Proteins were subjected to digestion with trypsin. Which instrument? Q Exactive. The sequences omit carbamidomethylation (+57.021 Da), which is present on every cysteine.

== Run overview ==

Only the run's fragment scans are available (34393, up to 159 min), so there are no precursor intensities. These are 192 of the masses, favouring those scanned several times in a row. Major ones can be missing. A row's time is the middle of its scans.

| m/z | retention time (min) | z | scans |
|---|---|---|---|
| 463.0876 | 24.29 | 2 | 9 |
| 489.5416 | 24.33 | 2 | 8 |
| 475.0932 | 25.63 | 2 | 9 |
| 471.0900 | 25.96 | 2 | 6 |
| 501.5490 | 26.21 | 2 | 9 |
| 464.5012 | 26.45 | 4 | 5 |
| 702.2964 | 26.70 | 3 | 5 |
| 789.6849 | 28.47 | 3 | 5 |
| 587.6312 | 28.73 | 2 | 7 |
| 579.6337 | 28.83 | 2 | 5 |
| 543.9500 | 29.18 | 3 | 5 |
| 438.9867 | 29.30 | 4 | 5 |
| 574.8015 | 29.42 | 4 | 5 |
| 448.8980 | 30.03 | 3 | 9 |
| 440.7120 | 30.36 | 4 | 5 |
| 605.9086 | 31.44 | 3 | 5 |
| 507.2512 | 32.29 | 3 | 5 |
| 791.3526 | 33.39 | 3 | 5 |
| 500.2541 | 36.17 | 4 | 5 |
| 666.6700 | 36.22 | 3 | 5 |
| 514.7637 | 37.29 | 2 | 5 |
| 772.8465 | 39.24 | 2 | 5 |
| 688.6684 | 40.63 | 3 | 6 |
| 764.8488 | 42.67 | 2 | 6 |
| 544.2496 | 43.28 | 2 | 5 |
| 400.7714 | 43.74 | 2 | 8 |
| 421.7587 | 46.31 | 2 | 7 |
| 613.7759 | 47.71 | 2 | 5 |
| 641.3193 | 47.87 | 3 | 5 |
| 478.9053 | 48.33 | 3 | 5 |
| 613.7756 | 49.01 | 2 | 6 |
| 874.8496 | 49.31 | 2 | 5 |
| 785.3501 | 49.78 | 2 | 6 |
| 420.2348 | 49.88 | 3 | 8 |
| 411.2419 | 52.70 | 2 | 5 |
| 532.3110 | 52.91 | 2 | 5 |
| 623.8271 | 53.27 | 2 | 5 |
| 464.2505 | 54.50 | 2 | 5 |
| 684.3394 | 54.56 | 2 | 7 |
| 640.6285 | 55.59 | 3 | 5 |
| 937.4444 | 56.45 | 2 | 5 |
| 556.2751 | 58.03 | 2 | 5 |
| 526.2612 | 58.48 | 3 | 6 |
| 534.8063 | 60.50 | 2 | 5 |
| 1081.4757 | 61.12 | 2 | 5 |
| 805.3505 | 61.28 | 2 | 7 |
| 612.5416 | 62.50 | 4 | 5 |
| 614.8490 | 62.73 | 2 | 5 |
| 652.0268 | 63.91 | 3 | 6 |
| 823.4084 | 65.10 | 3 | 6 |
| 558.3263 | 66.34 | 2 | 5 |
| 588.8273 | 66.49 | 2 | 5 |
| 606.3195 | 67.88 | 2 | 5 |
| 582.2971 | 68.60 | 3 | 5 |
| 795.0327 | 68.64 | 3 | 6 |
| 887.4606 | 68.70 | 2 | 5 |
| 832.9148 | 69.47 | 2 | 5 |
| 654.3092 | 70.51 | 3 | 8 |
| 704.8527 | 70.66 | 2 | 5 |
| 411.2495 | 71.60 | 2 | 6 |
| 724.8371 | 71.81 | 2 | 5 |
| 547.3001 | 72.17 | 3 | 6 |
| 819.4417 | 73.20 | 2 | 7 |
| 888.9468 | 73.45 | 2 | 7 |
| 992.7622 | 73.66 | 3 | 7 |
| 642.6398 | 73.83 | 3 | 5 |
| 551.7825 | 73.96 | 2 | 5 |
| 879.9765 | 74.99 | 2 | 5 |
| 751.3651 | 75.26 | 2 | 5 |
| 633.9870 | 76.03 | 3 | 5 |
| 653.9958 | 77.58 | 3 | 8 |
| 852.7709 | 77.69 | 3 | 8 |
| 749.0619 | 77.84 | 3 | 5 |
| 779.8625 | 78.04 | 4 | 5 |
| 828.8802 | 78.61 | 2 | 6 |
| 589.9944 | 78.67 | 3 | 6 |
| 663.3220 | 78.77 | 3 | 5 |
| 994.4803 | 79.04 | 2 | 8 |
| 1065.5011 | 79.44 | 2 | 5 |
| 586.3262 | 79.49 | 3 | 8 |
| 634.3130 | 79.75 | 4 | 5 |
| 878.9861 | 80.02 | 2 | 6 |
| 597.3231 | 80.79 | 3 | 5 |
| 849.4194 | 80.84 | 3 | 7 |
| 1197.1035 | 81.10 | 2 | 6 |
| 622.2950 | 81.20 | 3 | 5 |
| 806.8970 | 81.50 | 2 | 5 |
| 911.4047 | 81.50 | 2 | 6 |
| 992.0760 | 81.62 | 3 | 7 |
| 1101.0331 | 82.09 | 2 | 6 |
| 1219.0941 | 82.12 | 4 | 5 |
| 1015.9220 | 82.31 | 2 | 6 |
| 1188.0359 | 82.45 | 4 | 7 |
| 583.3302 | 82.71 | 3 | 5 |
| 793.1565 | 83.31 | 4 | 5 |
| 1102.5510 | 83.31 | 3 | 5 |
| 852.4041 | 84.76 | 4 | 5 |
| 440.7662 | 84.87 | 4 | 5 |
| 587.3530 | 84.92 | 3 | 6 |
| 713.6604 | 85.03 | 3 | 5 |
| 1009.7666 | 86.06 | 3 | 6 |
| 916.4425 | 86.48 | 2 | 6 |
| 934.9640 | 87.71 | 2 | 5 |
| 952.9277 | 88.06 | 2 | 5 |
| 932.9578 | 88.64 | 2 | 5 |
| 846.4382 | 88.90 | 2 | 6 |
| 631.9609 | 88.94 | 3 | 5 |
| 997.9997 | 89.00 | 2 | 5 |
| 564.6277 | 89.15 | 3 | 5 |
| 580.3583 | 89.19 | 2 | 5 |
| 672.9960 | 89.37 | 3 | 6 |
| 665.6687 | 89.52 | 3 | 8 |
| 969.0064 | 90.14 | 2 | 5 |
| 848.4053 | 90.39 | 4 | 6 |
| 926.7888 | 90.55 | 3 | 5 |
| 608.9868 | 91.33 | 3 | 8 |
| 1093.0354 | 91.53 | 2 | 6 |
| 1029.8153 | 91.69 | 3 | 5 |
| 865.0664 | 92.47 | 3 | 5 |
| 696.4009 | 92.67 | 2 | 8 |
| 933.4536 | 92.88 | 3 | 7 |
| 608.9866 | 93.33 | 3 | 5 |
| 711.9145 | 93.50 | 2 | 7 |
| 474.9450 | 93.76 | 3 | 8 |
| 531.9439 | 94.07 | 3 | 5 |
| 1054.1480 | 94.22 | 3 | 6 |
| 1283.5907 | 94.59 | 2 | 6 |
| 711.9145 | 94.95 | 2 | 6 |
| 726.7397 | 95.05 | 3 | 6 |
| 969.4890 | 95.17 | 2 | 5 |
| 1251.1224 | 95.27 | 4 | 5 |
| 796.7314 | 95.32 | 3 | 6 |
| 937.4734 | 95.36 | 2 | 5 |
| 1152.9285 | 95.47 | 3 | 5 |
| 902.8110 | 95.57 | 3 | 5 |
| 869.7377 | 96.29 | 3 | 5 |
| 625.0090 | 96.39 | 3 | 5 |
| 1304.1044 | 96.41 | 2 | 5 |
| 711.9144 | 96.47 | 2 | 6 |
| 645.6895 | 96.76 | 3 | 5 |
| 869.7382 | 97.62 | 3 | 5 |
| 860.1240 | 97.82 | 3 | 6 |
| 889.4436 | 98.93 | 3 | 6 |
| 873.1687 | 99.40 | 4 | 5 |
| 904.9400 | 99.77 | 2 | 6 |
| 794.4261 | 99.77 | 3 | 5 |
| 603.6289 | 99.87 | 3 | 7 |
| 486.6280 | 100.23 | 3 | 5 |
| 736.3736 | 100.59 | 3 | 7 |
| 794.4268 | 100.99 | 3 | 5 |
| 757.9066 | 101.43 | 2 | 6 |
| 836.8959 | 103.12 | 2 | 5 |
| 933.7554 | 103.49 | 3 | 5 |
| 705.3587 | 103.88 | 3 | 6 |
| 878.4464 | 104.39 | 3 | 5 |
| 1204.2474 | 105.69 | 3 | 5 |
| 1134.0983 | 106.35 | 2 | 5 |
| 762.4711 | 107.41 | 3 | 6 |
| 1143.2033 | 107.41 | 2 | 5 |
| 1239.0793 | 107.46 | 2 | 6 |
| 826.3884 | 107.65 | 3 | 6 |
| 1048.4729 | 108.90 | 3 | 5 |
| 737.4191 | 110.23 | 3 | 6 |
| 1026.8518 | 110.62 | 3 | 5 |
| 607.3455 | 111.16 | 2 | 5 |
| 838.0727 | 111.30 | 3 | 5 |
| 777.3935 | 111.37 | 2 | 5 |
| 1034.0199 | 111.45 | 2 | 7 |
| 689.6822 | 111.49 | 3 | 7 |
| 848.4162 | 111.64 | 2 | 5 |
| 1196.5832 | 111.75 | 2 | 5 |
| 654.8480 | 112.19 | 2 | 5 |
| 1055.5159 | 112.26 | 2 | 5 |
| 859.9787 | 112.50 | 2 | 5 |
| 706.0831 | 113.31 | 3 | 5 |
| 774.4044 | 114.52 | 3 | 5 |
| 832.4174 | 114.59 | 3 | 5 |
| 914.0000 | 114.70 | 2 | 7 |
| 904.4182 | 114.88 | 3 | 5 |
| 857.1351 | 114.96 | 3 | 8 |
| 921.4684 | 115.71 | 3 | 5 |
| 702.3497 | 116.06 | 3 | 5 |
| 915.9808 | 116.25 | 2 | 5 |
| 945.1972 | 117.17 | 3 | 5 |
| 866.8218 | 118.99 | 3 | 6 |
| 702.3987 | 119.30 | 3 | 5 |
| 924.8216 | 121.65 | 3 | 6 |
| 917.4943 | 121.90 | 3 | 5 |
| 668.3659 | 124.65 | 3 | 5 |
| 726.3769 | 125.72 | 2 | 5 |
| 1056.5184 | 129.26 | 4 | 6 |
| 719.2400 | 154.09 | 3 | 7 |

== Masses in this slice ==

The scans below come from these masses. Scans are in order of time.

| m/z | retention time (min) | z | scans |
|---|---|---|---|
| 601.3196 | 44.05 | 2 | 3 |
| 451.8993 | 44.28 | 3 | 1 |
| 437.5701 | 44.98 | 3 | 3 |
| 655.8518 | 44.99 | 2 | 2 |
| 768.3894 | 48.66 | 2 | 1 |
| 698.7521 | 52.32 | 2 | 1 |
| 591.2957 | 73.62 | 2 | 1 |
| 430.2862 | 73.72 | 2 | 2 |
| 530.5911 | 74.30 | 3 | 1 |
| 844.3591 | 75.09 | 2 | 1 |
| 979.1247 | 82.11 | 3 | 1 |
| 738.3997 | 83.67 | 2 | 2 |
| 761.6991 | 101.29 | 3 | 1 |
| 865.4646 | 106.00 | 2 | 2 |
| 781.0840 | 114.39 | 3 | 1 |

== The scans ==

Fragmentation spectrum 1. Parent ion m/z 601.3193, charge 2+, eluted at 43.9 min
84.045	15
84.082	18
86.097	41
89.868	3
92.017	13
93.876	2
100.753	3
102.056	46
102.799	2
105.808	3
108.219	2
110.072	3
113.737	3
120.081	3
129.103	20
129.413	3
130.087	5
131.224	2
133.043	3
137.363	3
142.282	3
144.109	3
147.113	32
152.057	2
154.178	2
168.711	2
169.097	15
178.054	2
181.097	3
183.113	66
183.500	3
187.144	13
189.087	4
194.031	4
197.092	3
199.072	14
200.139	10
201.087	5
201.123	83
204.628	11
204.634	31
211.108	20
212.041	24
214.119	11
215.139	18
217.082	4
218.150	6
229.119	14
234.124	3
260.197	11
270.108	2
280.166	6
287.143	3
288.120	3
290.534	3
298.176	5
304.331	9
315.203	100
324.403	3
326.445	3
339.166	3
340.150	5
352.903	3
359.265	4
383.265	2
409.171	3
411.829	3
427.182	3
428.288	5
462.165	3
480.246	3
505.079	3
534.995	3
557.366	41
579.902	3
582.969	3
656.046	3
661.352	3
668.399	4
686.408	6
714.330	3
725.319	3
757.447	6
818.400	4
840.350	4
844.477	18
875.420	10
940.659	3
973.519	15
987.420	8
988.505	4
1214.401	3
Labelled peaks: 84.045 [immonium E-H2O]; 84.082 [immonium K-NH3]; 86.097 [immonium L/I]; 102.056 [a1]; 129.103 [y1-H2O]; 130.087 [y1-NH3]; 147.113 [y1]; 201.123 [a2]; 211.108 [b2-H2O]; 229.119 [b2]; 260.197 [y2]; 270.108 [int ESA-H2O]; 280.166 [int PTV-H2O]; 288.120 [int ESA]; 298.176 [int PTV]; 340.150 [b3-H2O]; 359.265 [y3]; 427.182 [b4-H2O]; 557.366 [y5]; 668.399 [y6-H2O]; 686.408 [y6]; 757.447 [y7]; 844.477 [y8]; 973.519 [y9]
Candidate: EVESAEPTVLK
Certainty: very strong

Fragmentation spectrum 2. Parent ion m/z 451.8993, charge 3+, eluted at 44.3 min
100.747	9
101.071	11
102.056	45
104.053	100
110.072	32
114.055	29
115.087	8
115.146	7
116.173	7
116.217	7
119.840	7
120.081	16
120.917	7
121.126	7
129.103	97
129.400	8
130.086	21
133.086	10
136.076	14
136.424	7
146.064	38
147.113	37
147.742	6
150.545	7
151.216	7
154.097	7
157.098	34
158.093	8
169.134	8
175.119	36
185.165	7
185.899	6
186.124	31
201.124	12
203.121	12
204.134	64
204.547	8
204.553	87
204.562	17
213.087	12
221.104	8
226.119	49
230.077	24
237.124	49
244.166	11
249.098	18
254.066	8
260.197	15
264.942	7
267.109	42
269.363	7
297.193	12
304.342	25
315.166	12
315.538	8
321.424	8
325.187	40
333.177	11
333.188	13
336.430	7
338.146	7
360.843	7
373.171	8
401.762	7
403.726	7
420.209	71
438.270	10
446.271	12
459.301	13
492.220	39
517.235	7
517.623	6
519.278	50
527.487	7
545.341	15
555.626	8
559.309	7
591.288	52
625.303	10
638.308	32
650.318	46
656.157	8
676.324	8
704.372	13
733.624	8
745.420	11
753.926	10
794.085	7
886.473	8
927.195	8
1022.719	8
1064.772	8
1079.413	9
Labelled peaks: 101.071 [immonium Q]; 102.056 [a1]; 104.053 [immonium M]; 110.072 [immonium H]; 129.103 [y1-H2O]; 130.086 [y1-NH3]; 147.113 [y1]; 186.124 [y2-H2O]; 204.134 [y2]; 249.098 [b2-H2O]; 267.109 [b2]; 315.166 [y3-H2O]; 325.187 [int PQV]; 333.177 [y3]; 373.171 [int VSEG]; 420.209 [y4]; 438.270 [int PQVL]; 492.220 [b4]; 519.278 [y5]; 591.288 [b5]; 650.318 [y6]; 704.372 [b6]
Candidate: EHPQVLMVSEGK
Certainty: very strong

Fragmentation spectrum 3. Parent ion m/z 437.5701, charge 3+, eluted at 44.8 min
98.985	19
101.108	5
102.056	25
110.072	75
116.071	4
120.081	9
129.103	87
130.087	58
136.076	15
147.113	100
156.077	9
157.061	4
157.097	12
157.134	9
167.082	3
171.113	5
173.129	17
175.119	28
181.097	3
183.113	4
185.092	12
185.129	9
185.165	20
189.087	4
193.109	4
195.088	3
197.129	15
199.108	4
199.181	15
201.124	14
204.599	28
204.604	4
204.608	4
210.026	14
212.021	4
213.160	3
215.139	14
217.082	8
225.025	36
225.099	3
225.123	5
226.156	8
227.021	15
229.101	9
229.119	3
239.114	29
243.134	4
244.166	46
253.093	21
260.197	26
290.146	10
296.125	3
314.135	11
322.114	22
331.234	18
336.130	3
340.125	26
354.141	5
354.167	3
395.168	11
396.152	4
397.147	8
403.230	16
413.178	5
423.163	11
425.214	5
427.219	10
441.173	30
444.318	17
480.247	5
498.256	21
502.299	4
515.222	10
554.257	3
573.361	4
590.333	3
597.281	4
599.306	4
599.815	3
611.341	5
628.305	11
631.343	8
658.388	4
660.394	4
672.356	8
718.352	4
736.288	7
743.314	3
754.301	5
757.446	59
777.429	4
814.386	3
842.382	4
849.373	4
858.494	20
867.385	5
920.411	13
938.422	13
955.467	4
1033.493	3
Labelled peaks: 101.108 [immonium K]; 102.056 [immonium E]; 110.072 [immonium H]; 129.103 [y1-H2O]; 130.087 [y1-NH3]; 147.113 [y1]; 173.129 [a2]; 183.113 [b2-H2O]; 201.124 [b2]; 260.197 [y2]; 296.125 [int PSE-H2O]; 314.135 [int PSE]; 322.114 [int SDH-H2O]; 331.234 [y3]; 336.130 [int DHT-H2O]; 340.125 [int SDH]; 354.141 [int DHT]; 427.219 [int PSEL]; 441.173 [int SDHT]; 444.318 [y4]; 498.256 [int PSELA]; 554.257 [b5]; 573.361 [y5]; 599.306 [y11(2+)]; 611.341 [int PSELAI]; 660.394 [y6]; 757.446 [y7]; 849.373 [b8-H2O]; 858.494 [y8]; 867.385 [b8]; 1033.493 [b10-H2O]
Candidate: ISDHTPSELAIK
Certainty: very strong

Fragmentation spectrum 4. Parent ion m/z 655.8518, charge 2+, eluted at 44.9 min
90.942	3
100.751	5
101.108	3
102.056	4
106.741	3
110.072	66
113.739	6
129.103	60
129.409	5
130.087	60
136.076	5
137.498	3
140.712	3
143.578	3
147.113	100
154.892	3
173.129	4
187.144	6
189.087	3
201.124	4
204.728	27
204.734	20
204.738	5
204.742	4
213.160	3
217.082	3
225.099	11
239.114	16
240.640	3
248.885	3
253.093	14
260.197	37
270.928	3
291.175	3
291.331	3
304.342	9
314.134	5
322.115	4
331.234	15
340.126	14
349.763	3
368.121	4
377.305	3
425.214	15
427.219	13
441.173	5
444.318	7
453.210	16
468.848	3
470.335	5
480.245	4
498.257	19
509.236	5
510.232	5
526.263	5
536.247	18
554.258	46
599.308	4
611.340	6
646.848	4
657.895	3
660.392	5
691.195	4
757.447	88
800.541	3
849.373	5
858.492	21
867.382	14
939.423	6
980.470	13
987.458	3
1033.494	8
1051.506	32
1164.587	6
Same neutral mass as scan 3, at another charge and at about the same time. Shared peaks include that scan's y1, y2, y3, y4, y6, y7, y8 and y11(2+).
Labelled peaks: 101.108 [immonium K]; 102.056 [immonium E]; 110.072 [immonium H]; 129.103 [y1-H2O]; 130.087 [y1-NH3]; 147.113 [y1]; 173.129 [a2]; 189.087 [int SE-CO]; 201.124 [b2]; 217.082 [int SE]; 225.099 [int DH-CO]; 239.114 [int HT]; 253.093 [int DH]; 260.197 [y2]; 314.134 [int PSE]; 322.115 [int SDH-H2O]; 331.234 [y3]; 340.126 [int SDH]; 425.214 [a4]; 427.219 [int PSEL]; 441.173 [int SDHT]; 444.318 [y4]; 453.210 [b4]; 498.257 [int PSELA]; 526.263 [a5]; 536.247 [b5-H2O]; 554.258 [b5]; 599.308 [y11(2+)]; 611.340 [int PSELAI]; 646.848 [p-H2O(2+)]; 660.392 [y6]; 757.447 [y7]; 849.373 [b8-H2O]; 858.492 [y8]; 867.382 [b8]; 980.470 [b9]; 1033.494 [b10-H2O]; 1051.506 [b10]; 1164.587 [b11]
Candidate: ISDHTPSELAIK
Certainty: very strong

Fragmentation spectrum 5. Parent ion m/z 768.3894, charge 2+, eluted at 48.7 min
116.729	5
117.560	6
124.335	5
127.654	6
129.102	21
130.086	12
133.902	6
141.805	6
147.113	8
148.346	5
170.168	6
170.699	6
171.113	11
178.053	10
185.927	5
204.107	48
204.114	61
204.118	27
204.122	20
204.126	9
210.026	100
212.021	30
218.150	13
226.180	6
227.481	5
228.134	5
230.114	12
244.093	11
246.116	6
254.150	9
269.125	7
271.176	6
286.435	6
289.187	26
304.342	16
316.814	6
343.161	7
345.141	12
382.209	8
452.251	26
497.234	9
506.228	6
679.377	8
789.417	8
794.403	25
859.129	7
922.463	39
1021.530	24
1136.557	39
Labelled peaks: 129.102 [y1-H2O]; 130.086 [y1-NH3]; 147.113 [y1]; 171.113 [b2]; 218.150 [y2]; 254.150 [b3-H2O]; 271.176 [y3-H2O]; 289.187 [y3]; 343.161 [int QDV]; 345.141 [int TQD]; 382.209 [b4-H2O]; 452.251 [y4]; 497.234 [b5-H2O]; 506.228 [int DVQY]; 679.377 [y6]; 794.403 [y7]; 922.463 [y8]; 1021.530 [y9]; 1136.557 [y10]
Candidate: IGTQDVQDVQYAAK
Certainty: very strong

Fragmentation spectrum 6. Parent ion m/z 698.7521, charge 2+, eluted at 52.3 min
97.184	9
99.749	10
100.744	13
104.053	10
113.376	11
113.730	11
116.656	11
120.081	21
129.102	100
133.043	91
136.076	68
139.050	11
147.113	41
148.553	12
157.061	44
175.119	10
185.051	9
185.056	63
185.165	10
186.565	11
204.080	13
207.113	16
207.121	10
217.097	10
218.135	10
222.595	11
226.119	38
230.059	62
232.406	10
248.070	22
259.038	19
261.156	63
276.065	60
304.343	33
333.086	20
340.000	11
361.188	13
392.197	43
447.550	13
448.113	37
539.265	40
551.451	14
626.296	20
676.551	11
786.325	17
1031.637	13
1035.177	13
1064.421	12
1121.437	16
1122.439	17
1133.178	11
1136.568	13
Labelled peaks: 104.053 [immonium M]; 120.081 [immonium F]; 129.102 [y1-H2O]; 133.043 [a1]; 136.076 [immonium Y]; 147.113 [y1]; 248.070 [a2]; 261.156 [y2]; 276.065 [b2]; 333.086 [b3]; 392.197 [y3]; 448.113 [b4]; 539.265 [y4]; 626.296 [y5]; 786.325 [y6]; 1064.421 [y8]; 1121.437 [y9]; 1122.439 [y9 isotope]
Candidate: CDGDYCSFMNK
Certainty: very strong

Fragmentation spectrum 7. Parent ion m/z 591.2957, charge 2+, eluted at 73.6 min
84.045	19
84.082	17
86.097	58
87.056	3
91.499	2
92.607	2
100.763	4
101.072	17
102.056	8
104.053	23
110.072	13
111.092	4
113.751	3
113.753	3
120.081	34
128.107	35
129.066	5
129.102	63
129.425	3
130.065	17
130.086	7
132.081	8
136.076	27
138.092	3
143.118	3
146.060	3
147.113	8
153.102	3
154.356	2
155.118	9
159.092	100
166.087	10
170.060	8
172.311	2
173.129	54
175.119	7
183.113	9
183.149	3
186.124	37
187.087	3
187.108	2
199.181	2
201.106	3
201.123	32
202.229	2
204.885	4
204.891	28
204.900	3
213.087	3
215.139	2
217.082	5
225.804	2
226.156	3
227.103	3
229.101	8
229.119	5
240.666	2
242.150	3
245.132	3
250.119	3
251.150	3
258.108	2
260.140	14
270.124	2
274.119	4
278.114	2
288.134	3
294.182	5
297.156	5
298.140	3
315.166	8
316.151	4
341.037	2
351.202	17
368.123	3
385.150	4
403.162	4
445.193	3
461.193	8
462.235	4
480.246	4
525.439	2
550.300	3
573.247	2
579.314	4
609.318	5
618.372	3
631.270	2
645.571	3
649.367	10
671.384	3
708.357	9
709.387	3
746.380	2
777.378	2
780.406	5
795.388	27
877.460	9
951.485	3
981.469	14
Labelled peaks: 84.045 [immonium E-H2O]; 84.082 [immonium K-NH3]; 102.056 [immonium E]; 120.081 [immonium F]; 159.092 [immonium W]; 166.087 [y1]; 173.129 [a2]; 183.113 [b2-H2O]; 201.123 [b2]; 294.182 [y2]; 297.156 [int EGK-H2O]; 298.140 [int SEV-H2O]; 315.166 [int EGK]; 316.151 [int SEV]; 351.202 [y3]; 385.150 [int WSE-H2O]; 403.162 [int WSE]; 445.193 [int SEVE]; 462.235 [y4-H2O]; 480.246 [y4]; 579.314 [y5]; 708.357 [y6]; 777.378 [y7-H2O]; 795.388 [y7]; 981.469 [y8]
Candidate: VTWSEVEGKF
Certainty: very strong

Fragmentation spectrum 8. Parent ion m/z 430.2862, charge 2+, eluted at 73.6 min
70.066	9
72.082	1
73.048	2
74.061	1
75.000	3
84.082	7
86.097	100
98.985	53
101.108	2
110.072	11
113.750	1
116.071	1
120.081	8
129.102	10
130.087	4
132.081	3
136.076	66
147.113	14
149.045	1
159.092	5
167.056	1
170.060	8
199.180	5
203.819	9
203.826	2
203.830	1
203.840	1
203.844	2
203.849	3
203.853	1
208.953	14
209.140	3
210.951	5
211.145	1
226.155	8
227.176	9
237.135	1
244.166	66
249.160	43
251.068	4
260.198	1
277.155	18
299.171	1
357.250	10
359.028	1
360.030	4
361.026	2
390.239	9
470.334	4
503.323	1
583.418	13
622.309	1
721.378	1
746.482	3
Labelled peaks: 70.066 [immonium P]; 84.082 [immonium K-NH3]; 86.097 [immonium L/I]; 101.108 [immonium K]; 129.102 [y1-H2O]; 130.087 [y1-NH3]; 136.076 [immonium Y]; 147.113 [y1]; 199.180 [int IL-CO]; 211.145 [int LP]; 226.155 [y2-H2O]; 227.176 [int IL]; 244.166 [y2]; 249.160 [a2]; 277.155 [b2]; 357.250 [y3]; 390.239 [b3]; 470.334 [y4]; 503.323 [b4]; 583.418 [y5]; 746.482 [y6]
Candidate: LYILLPK
Certainty: weak
Other contenders: LYILIPK (weak); LYLIIPK (very weak)
Mass alone cannot separate the I and L versions.

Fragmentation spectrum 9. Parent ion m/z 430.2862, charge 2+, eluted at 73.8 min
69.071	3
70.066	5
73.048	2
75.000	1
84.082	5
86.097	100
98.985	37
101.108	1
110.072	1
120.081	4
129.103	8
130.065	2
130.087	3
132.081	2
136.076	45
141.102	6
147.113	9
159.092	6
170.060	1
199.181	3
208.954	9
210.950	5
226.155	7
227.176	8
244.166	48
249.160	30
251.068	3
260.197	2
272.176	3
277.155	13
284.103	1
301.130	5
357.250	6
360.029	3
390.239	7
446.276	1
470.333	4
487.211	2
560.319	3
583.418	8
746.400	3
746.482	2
Labelled peaks: 70.066 [immonium P]; 84.082 [immonium K-NH3]; 86.097 [immonium L/I]; 101.108 [immonium K]; 129.103 [y1-H2O]; 130.087 [y1-NH3]; 136.076 [immonium Y]; 147.113 [y1]; 199.181 [int IL-CO]; 226.155 [y2-H2O]; 227.176 [int IL]; 244.166 [y2]; 249.160 [a2]; 277.155 [b2]; 357.250 [y3]; 390.239 [b3]; 470.333 [y4]; 583.418 [y5]; 746.482 [y6]
Candidate: LYILLPK
Certainty: weak
Other contenders: LYILIPK (weak); LYLIIPK (very weak)
Mass alone cannot separate the I and L versions.

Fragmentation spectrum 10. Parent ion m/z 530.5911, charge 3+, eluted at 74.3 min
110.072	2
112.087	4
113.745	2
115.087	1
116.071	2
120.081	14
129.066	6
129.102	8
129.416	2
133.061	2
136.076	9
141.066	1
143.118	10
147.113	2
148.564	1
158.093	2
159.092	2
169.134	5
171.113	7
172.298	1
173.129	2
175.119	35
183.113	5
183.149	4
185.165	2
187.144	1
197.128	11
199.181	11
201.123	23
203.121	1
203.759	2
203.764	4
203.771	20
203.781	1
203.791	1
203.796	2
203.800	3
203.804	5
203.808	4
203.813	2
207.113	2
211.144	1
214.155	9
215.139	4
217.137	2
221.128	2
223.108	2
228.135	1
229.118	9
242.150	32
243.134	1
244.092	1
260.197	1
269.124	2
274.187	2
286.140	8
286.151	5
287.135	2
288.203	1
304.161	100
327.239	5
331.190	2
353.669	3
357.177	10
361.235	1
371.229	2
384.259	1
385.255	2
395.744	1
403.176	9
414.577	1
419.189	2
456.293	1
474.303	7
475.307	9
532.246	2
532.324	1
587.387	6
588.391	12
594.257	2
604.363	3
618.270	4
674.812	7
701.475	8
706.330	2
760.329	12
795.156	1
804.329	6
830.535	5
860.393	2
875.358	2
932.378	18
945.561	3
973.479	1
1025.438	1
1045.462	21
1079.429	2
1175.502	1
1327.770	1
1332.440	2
Labelled peaks: 112.087 [immonium R-NH3]; 129.066 [b2]; 143.118 [int GI-CO]; 158.093 [y1-NH3]; 171.113 [int GI]; 175.119 [y1]; 201.123 [int DL-CO]; 214.155 [a3]; 215.139 [int LE-CO]; 229.118 [int DL]; 242.150 [b3]; 243.134 [int LE]; 286.140 [int LGD]; 286.151 [y2-H2O]; 287.135 [y2-NH3]; 304.161 [y2]; 353.669 [y5(2+)]; 403.176 [int DMR]; 419.189 [y3]; 532.246 [y8(2+)]; 618.270 [y10(2+)]; 674.812 [y11(2+)]; 706.330 [y5]; 804.329 [y6-NH3]
Candidate: AGILGDLEDMRDER
Certainty: very strong

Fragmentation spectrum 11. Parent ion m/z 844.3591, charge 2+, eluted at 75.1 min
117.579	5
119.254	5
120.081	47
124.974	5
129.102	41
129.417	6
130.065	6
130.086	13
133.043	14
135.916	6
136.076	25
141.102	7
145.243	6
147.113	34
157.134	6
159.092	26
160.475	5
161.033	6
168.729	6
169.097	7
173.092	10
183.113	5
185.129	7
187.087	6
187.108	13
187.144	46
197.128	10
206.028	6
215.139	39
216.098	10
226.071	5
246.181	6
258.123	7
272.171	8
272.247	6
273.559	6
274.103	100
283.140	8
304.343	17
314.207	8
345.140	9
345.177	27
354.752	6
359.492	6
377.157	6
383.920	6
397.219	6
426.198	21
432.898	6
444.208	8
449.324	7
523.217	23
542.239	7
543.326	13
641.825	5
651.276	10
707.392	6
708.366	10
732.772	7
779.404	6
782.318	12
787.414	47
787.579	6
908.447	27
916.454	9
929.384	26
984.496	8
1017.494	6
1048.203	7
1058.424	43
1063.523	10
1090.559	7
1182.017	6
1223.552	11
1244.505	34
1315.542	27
Labelled peaks: 120.081 [immonium F]; 129.102 [y1-H2O]; 130.086 [y1-NH3]; 133.043 [immonium C(cam)]; 147.113 [y1]; 159.092 [immonium W]; 274.103 [b3]; 426.198 [b5-H2O]; 444.208 [b5]; 523.217 [y4]; 651.276 [y5]; 782.318 [y6]; 929.384 [y7]; 1058.424 [y8]; 1244.505 [y9]; 1315.542 [y10]
Candidate: TGDVAWEFMQSCEK
Certainty: very strong

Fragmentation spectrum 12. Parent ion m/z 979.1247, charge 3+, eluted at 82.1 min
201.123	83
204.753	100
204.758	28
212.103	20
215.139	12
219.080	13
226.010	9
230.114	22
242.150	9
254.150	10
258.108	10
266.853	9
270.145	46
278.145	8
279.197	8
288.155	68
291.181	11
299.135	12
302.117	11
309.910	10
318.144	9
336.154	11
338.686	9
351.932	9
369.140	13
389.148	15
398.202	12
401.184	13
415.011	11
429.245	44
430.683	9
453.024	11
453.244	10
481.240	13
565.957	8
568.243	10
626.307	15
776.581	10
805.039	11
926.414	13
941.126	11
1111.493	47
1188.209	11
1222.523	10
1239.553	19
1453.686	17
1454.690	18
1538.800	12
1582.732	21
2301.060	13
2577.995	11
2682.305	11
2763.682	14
Labelled peaks: 201.123 [b2]; 270.145 [b3-H2O]; 288.155 [b3]; 318.144 [int TSF-H2O]; 336.154 [int TSF]; 401.184 [b4-H2O]; 626.307 [y4]; 926.414 [y7]; 1239.553 [y10]; 1453.686 [y12]; 1454.690 [y12 isotope]; 1582.732 [y13]
Candidate: SISMTSFTQQEIETLQGQGNEYCRK
Certainty: strong

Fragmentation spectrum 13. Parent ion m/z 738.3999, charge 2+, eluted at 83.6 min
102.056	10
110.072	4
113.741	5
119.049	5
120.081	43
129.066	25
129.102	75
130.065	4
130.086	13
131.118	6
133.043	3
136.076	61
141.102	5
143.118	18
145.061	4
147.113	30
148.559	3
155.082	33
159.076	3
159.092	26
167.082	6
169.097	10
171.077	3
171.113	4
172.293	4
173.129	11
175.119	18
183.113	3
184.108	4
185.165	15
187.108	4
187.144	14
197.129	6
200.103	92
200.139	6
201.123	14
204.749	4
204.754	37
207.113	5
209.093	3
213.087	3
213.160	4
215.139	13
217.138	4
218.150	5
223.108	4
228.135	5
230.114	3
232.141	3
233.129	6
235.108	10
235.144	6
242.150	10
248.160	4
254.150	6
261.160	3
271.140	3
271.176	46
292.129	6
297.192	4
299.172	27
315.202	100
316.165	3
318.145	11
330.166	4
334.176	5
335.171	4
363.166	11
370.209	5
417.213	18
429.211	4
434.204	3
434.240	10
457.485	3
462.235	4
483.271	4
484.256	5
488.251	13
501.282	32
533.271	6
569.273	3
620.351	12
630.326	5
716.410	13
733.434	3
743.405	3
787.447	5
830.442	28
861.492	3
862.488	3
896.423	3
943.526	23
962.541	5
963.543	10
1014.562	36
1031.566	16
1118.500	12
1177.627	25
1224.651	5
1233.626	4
Labelled peaks: 102.056 [immonium E]; 129.066 [b2]; 129.102 [y1-H2O]; 130.086 [y1-NH3]; 136.076 [immonium Y]; 141.102 [int PA-CO]; 143.118 [int AV-CO]; 147.113 [y1]; 159.092 [immonium W]; 169.097 [int PA]; 171.113 [int AV]; 200.103 [b3]; 200.139 [y2-H2O]; 201.123 [y2-NH3]; 207.113 [int YA-CO]; 218.150 [y2]; 228.135 [int GAV]; 235.108 [int YA]; 271.176 [a4]; 297.192 [y3-H2O]; 299.172 [b4]; 315.202 [y3]; 330.166 [int SLE]; 334.176 [int AVY]; 429.211 [int LEW]; 434.240 [a5]; 462.235 [b5]; 483.271 [y4-H2O]; 484.256 [y4-NH3]; 501.282 [y4]; 533.271 [b6]; 630.326 [y5]; 743.405 [y6]; 830.442 [y7]; 943.526 [y8]; 1014.562 [y9]; 1177.627 [y10]
Candidate: AGAVYAISLEWPAK
Certainty: very strong

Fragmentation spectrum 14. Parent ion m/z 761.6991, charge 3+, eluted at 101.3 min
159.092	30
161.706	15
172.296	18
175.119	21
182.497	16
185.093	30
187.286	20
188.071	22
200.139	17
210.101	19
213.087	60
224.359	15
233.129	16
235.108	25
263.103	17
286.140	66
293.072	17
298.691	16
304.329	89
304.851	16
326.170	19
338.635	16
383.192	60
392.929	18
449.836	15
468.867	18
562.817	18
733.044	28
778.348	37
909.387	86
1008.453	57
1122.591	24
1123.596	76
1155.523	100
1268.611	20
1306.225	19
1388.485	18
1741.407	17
Labelled peaks: 175.119 [y1]; 185.093 [a2]; 213.087 [b2]; 326.170 [b3]; 383.192 [b4]; 778.348 [y6]; 909.387 [y7]; 1008.453 [y8]; 1155.523 [y9]; 1268.611 [y10]
Candidate: DPLGIMGTETIFVMESYHSR
Certainty: strong

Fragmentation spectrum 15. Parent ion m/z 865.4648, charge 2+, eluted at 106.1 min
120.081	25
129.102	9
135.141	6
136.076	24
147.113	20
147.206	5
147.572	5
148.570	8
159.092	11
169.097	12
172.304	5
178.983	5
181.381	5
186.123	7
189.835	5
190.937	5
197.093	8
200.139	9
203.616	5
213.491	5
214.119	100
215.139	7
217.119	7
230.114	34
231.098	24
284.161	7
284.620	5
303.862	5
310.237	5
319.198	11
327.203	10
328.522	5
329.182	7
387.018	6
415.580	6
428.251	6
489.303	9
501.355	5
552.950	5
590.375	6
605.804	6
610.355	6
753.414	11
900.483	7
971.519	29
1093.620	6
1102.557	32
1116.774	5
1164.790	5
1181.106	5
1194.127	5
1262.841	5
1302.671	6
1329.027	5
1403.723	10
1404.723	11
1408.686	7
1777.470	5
Labelled peaks: 120.081 [immonium F]; 129.102 [y1-H2O]; 136.076 [immonium Y]; 147.113 [y1]; 186.123 [a2]; 197.093 [b2-NH3]; 200.139 [y2-H2O]; 214.119 [b2]; 215.139 [int IT]; 319.198 [y3]; 327.203 [b3]; 329.182 [int NIT]; 428.251 [b4]; 489.303 [y5]; 610.355 [b6-H2O]; 753.414 [y7]; 900.483 [y8]; 971.519 [y9]; 1102.557 [y10]; 1302.671 [y12]; 1403.723 [y13]; 1404.723 [y13 isotope]
Candidate: VNITSIMAFYTGITAK
Certainty: very strong

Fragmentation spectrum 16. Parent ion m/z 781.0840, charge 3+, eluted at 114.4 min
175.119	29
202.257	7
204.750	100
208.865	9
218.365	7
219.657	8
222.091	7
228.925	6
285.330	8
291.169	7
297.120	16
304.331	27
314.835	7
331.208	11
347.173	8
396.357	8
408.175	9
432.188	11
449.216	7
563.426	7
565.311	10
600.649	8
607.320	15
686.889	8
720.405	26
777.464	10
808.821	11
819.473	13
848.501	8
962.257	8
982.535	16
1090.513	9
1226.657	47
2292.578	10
Labelled peaks: 175.119 [y1]; 331.208 [y3]; 347.173 [b3]; 565.311 [y9(2+)]; 607.320 [y5]; 720.405 [y6]; 819.473 [y7]; 982.535 [y8]; 1226.657 [y10]
Candidate: FAQVNLLSNQPFYVIFEGVR
Certainty: strong

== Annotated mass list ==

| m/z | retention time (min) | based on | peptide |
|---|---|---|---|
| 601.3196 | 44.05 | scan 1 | EVESAEPTVLK |
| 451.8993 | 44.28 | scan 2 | EHPQVLMVSEGK |
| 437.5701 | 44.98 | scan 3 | ISDHTPSELAIK |
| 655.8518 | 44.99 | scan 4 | ISDHTPSELAIK |
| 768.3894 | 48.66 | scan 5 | IGTQDVQDVQYAAK |
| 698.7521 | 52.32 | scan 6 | CDGDYCSFMNK |
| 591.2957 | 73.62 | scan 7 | VTWSEVEGKF |
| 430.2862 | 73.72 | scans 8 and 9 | LYILLPK (I or L uncertain) |
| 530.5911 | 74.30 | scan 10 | AGILGDLEDMRDER |
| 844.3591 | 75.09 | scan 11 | TGDVAWEFMQSCEK |
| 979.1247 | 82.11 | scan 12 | SISMTSFTQQEIETLQGQGNEYCRK |
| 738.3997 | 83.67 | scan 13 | AGAVYAISLEWPAK |
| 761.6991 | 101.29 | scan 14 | DPLGIMGTETIFVMESYHSR |
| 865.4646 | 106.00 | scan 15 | VNITSIMAFYTGITAK |
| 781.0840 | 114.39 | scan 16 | FAQVNLLSNQPFYVIFEGVR |